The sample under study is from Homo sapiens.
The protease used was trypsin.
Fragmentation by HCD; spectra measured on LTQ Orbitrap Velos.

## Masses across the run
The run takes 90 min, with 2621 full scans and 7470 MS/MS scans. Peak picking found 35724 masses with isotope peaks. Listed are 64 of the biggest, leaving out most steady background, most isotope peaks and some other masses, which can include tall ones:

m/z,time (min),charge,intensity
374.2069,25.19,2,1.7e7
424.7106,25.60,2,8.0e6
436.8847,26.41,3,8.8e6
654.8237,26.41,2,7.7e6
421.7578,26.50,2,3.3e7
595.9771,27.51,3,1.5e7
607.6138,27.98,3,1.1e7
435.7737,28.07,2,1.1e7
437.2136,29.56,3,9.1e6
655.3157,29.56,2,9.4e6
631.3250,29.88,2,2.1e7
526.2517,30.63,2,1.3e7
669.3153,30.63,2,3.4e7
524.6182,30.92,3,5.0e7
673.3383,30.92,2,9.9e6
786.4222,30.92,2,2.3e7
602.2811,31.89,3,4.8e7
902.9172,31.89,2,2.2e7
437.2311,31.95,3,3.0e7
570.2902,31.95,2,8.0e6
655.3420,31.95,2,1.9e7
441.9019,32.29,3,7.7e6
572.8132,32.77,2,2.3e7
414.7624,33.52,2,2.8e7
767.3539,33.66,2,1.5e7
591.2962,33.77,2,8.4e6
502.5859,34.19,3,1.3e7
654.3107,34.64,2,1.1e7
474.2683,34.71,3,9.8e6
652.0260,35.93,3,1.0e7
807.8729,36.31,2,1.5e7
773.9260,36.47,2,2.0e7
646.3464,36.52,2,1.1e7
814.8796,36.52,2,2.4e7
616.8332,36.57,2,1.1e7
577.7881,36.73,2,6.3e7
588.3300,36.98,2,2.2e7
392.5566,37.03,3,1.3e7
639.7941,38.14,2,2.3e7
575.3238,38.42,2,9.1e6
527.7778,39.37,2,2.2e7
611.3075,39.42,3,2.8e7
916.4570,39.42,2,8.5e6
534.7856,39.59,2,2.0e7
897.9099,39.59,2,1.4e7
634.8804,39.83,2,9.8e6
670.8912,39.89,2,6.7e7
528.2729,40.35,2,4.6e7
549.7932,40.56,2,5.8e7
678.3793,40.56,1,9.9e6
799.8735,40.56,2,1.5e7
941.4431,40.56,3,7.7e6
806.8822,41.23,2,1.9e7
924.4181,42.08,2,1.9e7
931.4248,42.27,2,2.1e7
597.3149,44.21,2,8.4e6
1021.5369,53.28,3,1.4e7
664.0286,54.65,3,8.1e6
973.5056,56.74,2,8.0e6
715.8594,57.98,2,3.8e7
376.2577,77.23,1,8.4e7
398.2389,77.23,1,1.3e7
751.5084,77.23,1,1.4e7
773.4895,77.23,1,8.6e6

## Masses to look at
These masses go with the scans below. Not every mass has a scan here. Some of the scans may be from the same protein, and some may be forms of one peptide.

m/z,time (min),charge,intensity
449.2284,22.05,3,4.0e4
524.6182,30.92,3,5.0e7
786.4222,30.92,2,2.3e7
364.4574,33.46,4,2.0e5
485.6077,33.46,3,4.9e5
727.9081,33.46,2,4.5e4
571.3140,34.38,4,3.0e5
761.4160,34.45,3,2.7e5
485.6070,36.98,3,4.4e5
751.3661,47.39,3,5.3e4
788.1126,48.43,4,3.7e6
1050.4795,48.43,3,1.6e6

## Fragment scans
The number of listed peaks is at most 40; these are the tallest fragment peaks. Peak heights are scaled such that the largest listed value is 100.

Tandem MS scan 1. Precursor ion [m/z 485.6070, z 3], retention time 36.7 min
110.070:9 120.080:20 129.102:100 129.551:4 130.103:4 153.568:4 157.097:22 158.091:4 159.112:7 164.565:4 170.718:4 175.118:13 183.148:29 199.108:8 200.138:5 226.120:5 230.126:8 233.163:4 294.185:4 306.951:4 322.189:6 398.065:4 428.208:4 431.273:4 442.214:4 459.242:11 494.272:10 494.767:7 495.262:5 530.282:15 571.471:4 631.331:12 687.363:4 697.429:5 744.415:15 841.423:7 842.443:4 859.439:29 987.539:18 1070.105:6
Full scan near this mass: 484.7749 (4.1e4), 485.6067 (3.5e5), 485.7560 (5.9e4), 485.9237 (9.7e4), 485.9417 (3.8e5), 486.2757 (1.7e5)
Likeliest peptide: GVTPIKDLTAHFR (prob. 99%)
Fragment matches: 110.070 H immonium, 120.080 F immonium, 129.102 a2+, 130.103 a2+ iso1, 157.097 b2+, 158.091 y1-NH3+, 175.118 y1+, 199.108 internal-TP, 230.126 y3++, 322.189 y2+, 442.214 y3-NH3+, 459.242 y3+, 494.272 y8++, 530.282 y4+, 631.331 y5+, 744.415 y6+, 841.423 y7-H2O+, 859.439 y7+, 987.539 y8+

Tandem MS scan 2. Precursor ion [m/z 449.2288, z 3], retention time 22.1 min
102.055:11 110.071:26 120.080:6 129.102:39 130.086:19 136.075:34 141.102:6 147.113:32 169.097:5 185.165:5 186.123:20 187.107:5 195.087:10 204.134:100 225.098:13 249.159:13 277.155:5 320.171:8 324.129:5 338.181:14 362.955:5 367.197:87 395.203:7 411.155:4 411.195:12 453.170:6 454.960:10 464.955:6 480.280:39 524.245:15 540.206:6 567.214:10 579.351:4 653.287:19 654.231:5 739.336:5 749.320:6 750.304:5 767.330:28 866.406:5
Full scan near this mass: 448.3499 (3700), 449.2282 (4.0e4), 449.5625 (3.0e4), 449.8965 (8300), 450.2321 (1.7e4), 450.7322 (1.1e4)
Likeliest peptide: LSHGEENVIYGK (prob. 99%)
Fragment matches: 102.055 E immonium, 110.071 H immonium, 129.102 y1-H2O+, 130.086 y1-NH3+, 136.075 Y immonium, 147.113 y1+, 186.123 y2-H2O+, 187.107 y2-NH3+, 195.087 internal-HG, 204.134 y2+, 225.098 internal-SH, 249.159 internal-IY-CO, 277.155 internal-IY, 320.171 b3-H2O+, 324.129 internal-HGE, 338.181 b3+, 367.197 y3+, 395.203 b4+, 453.170 internal-HGEE, 480.280 y4+, 524.245 b5+, 579.351 y5+, 653.287 b6+, 739.336 a7+, 749.320 b7-H2O+, 750.304 b7-NH3+, 767.330 b7+, 866.406 b8+

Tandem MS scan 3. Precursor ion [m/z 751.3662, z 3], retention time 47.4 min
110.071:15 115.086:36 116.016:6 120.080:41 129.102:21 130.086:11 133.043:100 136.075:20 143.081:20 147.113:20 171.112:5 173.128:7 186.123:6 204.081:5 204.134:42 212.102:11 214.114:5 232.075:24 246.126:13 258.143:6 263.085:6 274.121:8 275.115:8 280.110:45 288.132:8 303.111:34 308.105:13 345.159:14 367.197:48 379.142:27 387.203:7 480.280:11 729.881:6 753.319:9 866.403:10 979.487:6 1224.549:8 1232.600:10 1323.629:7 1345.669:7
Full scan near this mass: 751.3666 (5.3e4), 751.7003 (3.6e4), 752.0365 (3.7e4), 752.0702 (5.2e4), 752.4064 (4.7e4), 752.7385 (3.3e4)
Relative to scan 2, the neutral mass is about 906.41 Da heavier. The peaks in common include that scan's y1+, y2+, y3+ and y4+.
Likeliest peptide: AAC(+57.02)FAC(+57.02)ILLSHGEENVIYGK (prob. 90%)
Fragment matches: 110.071 H immonium, 115.086 a2+, 120.080 F immonium, 129.102 y1-H2O+, 130.086 y1-NH3+, 133.043 C(cam) immonium, 136.075 Y immonium, 143.081 b2+, 147.113 y1+, 186.123 y2-H2O+, 204.081 internal-AC(+57.02)-CO, 204.134 y2+, 232.075 internal-AC(+57.02), 246.126 internal-C(+57.02)I-CO, 274.121 internal-C(+57.02)I, 275.115 a3+, 280.110 internal-C(+57.02)F-CO, 303.111 b3+, 308.105 internal-C(+57.02)F, 345.159 internal-AC(+57.02)I, 367.197 y3+, 379.142 internal-AC(+57.02)F, 387.203 internal-C(+57.02)IL, 480.280 y4+, 729.881 y13++, 1232.600 y11+, 1345.669 y12+

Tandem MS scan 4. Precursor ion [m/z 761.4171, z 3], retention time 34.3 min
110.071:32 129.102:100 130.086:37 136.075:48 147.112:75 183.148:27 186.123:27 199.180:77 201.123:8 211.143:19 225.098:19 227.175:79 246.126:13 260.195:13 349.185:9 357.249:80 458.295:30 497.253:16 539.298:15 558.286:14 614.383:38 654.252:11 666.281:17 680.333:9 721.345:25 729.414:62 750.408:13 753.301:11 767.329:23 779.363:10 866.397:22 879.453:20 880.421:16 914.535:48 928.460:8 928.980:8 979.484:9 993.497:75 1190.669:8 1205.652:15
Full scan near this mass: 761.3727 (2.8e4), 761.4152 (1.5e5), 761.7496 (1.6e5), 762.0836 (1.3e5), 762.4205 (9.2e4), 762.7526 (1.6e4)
Likeliest peptide: ILLSHGEENVIYGKDGVTPIK (prob. 99%)
Fragment matches: 110.071 H immonium, 129.102 y1-H2O+, 130.086 y1-NH3+, 136.075 Y immonium, 147.112 y1+, 183.148 internal-PI-CO, 186.123 internal-GK, 199.180 a2+, 201.123 internal-LS, 211.143 internal-PI, 225.098 internal-SH, 227.175 b2+, 260.195 y2+, 349.185 internal-YGK, 357.249 y3+, 458.295 y4+, 497.253 b9++, 539.298 y10++, 614.383 y6+, 729.414 y7+, 750.408 b7+, 879.453 b8+, 914.535 y9+, 993.497 b9+, 1190.669 y11+, 1205.652 b11+

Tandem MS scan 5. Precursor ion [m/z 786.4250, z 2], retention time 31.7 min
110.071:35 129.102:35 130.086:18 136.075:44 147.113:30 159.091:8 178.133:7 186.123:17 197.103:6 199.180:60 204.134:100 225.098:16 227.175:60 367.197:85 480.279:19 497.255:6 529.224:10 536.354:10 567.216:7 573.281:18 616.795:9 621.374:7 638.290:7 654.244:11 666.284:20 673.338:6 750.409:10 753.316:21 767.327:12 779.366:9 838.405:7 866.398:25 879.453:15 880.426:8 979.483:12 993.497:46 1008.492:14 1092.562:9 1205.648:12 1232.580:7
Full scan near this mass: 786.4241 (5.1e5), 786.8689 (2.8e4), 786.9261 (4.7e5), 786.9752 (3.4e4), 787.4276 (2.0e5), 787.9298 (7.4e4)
Against scan 2, this peptide measures about 226.17 Da heavier. The peaks in common include scan 2's y1+, y2+, y3+ and y4+. Shifted by that mass: that scan's b4+ to 621.374 (b6+ here), b5+ to 750.409 (b7+ here), b6+ to 879.453 (b8+ here), b7+ to 993.497 (b9+ here), b8+ to 1092.562 (b10+ here).
Likeliest peptide: ILLSHGEENVIYGK (prob. 99%)
Fragment matches: 110.071 H immonium, 129.102 y1-H2O+, 130.086 y1-NH3+, 136.075 Y immonium, 147.113 y1+, 186.123 y2-H2O+, 197.103 internal-SH-CO, 199.180 a2+, 204.134 y2+, 225.098 internal-SH, 227.175 b2+, 367.197 y3+, 480.279 y4+, 497.255 b9++, 573.281 y10++, 616.795 y11++, 621.374 b6+, 673.338 y12++, 750.409 b7+, 879.453 b8+, 993.497 b9+, 1008.492 y9+, 1092.562 b10+, 1205.648 b11+, 1232.580 y11+

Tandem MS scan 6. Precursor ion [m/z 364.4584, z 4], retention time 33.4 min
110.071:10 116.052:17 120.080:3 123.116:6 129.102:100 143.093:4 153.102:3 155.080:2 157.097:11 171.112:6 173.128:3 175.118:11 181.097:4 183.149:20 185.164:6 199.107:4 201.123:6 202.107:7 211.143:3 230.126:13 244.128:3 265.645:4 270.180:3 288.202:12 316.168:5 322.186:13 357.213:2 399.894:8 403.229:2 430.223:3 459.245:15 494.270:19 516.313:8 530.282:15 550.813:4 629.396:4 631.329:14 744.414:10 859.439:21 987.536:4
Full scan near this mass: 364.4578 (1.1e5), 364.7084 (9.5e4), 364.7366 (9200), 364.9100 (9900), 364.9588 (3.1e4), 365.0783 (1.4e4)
The same neutral mass as scan 1, at another charge, but 3 min earlier. Recurring here: scan 1's y3+, y3++, y4+, y5+, y6+, y7+, y8+ and y8++.
Likeliest peptide: GVTPIKDLTAHFR (prob. 99%)
Fragment matches: 110.071 H immonium, 120.080 F immonium, 129.102 a2+, 157.097 b2+, 171.112 internal-TP-CO, 173.128 internal-VT-CO, 175.118 y1+, 181.097 internal-TP-H2O, 183.149 internal-PI-CO, 199.107 internal-TP, 201.123 internal-VT, 211.143 internal-PI, 230.126 y3++, 244.128 internal-KD, 265.645 y4++, 316.168 y5++, 322.186 y2+, 357.213 internal-IKD, 399.894 y10+++, 430.223 y7++, 459.245 y3+, 494.270 y8++, 530.282 y4+, 550.813 y9++, 631.329 y5+, 744.414 y6+, 859.439 y7+, 987.536 y8+

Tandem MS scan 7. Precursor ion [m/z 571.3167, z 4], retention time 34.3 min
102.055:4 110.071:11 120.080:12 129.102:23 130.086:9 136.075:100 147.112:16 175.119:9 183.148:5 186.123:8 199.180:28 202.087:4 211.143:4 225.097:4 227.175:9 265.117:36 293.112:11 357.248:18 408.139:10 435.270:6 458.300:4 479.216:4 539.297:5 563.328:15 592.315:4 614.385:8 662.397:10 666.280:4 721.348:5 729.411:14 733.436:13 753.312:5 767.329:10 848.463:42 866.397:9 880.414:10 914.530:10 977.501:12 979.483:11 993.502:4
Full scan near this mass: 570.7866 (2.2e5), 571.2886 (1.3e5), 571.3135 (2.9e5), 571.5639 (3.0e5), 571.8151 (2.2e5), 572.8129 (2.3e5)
The same neutral mass as scan 4, in a different charge state and at about the same time. The peaks in common include that scan's b9+, y1+, y3+, y4+, y6+, y7+, y9+ and y10++.
Likeliest peptide: ILLSHGEENVIYGKDGVTPIK (prob. 90%)
Fragment matches: 102.055 E immonium, 110.071 H immonium, 129.102 y1-H2O+, 130.086 y1-NH3+, 136.075 Y immonium, 147.112 y1+, 183.148 internal-PI-CO, 186.123 internal-GK, 199.180 a2+, 211.143 internal-PI, 225.097 internal-SH, 227.175 b2+, 357.248 y3+, 458.300 y4+, 539.297 y10++, 614.385 y6+, 729.411 y7+, 914.530 y9+, 993.502 b9+

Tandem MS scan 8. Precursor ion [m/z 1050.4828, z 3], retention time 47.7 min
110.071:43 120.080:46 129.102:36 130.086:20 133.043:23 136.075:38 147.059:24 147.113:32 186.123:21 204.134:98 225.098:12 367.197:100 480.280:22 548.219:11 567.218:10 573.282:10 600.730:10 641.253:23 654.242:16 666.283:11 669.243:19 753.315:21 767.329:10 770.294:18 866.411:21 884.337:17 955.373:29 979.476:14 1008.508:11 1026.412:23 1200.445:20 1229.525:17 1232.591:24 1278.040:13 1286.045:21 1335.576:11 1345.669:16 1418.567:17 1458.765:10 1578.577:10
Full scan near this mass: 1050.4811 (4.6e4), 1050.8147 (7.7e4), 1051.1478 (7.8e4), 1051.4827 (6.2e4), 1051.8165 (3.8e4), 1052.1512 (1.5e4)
Relative to scan 3, the neutral mass is about 897.35 Da heavier. Shared peaks include that scan's y1+, y2+, y3+, y4+, y11+ and y12+. Shifted by that mass: that scan's b3+ to 1200.445 (b11+ here).
Likeliest peptide: ASEEDHTNAAC(+71.04)FAC(+57.02)ILLSHGEENVIYGK (prob. 90%)
Fragment matches: 110.071 H immonium, 120.080 F immonium, 129.102 y1-H2O+, 130.086 y1-NH3+, 133.043 C(cam) immonium, 136.075 Y immonium, 147.113 y1+, 186.123 y2-H2O+, 204.134 y2+, 225.098 internal-SH, 367.197 y3+, 480.280 y4+, 573.282 y10++, 600.730 b11++, 641.253 a6+, 669.243 b6+, 770.294 b7+, 884.337 b8+, 955.373 b9+, 1008.508 y9+, 1026.412 b10+, 1200.445 b11+, 1232.591 y11+, 1286.045 b23++, 1335.576 b24++, 1345.669 y12+, 1418.567 b13+, 1458.765 y13+, 1578.577 b14+

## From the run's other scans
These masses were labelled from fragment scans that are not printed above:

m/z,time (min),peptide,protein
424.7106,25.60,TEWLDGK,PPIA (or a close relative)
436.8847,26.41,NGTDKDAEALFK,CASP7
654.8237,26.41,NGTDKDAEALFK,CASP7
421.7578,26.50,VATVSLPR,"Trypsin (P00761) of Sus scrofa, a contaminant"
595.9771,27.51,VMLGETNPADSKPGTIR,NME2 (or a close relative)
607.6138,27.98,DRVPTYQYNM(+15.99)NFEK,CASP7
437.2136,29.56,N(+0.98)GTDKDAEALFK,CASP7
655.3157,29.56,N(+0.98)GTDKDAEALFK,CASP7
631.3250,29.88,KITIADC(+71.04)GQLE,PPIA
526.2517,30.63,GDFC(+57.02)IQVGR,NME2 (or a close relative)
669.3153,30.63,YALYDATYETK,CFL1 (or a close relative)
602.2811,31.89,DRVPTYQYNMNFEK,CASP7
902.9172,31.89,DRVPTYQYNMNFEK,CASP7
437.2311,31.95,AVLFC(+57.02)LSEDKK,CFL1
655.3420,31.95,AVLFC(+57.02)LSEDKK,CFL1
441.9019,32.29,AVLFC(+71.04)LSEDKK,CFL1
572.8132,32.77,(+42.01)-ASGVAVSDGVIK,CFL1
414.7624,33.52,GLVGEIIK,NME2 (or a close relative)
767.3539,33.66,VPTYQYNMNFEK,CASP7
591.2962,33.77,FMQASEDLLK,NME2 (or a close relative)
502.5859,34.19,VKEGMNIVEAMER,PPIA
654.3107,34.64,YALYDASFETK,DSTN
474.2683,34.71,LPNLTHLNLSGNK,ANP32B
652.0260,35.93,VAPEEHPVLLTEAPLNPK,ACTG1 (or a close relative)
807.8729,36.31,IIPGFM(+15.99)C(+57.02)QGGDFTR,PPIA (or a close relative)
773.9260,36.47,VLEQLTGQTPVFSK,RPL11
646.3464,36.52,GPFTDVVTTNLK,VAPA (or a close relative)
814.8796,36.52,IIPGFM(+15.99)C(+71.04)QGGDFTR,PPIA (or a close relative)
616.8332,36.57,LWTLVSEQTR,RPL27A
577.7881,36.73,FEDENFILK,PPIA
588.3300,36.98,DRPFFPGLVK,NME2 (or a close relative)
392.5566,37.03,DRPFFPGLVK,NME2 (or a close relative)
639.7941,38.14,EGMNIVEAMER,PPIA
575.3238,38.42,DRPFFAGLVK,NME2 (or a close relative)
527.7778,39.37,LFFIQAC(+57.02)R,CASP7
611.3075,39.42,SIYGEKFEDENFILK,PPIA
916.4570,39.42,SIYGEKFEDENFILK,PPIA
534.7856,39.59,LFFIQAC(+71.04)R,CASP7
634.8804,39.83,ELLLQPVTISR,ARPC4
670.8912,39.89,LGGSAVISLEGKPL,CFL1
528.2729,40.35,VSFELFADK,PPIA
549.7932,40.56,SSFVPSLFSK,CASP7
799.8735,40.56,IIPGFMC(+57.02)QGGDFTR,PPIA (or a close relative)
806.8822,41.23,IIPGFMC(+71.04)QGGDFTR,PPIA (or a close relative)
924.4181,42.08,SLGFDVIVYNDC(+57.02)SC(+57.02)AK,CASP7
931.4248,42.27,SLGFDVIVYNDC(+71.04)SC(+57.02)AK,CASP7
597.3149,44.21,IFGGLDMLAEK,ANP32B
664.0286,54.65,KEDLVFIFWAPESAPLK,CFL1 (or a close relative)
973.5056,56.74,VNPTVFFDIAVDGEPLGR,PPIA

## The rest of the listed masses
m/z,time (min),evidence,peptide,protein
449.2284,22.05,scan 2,LSHGEENVIYGK,CASP7
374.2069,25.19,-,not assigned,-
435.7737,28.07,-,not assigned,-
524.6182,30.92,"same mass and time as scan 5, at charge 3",ILLSHGEENVIYGK,CASP7
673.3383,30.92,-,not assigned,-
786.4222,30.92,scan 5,ILLSHGEENVIYGK,CASP7
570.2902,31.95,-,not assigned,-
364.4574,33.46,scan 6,GVTPIKDLTAHFR,CASP7
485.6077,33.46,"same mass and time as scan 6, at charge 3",GVTPIKDLTAHFR,CASP7
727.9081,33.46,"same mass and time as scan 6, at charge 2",GVTPIKDLTAHFR,CASP7
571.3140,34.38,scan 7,ILLSHGEENVIYGKDGVTPIK,CASP7
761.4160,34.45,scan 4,ILLSHGEENVIYGKDGVTPIK,CASP7
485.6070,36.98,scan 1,GVTPIKDLTAHFR,CASP7
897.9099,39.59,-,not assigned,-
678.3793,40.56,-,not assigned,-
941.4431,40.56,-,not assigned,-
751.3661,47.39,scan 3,AAC(+57.02)FAC(+57.02)ILLSHGEENVIYGK,CASP7
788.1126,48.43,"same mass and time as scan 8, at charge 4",ASEEDHTNAAC(+71.04)FAC(+57.02)ILLSHGEENVIYGK,CASP7
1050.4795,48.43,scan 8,ASEEDHTNAAC(+71.04)FAC(+57.02)ILLSHGEENVIYGK,CASP7
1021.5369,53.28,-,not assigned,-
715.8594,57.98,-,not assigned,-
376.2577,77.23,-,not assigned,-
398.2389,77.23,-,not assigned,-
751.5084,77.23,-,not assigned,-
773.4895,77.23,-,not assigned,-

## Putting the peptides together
- Scans 1, 2, 3, 4, 5, 6, 7 and 8: 6 peptides of Caspase-7 (CASP7, P55210). These scans cover residues 126-167 of its 303 residues.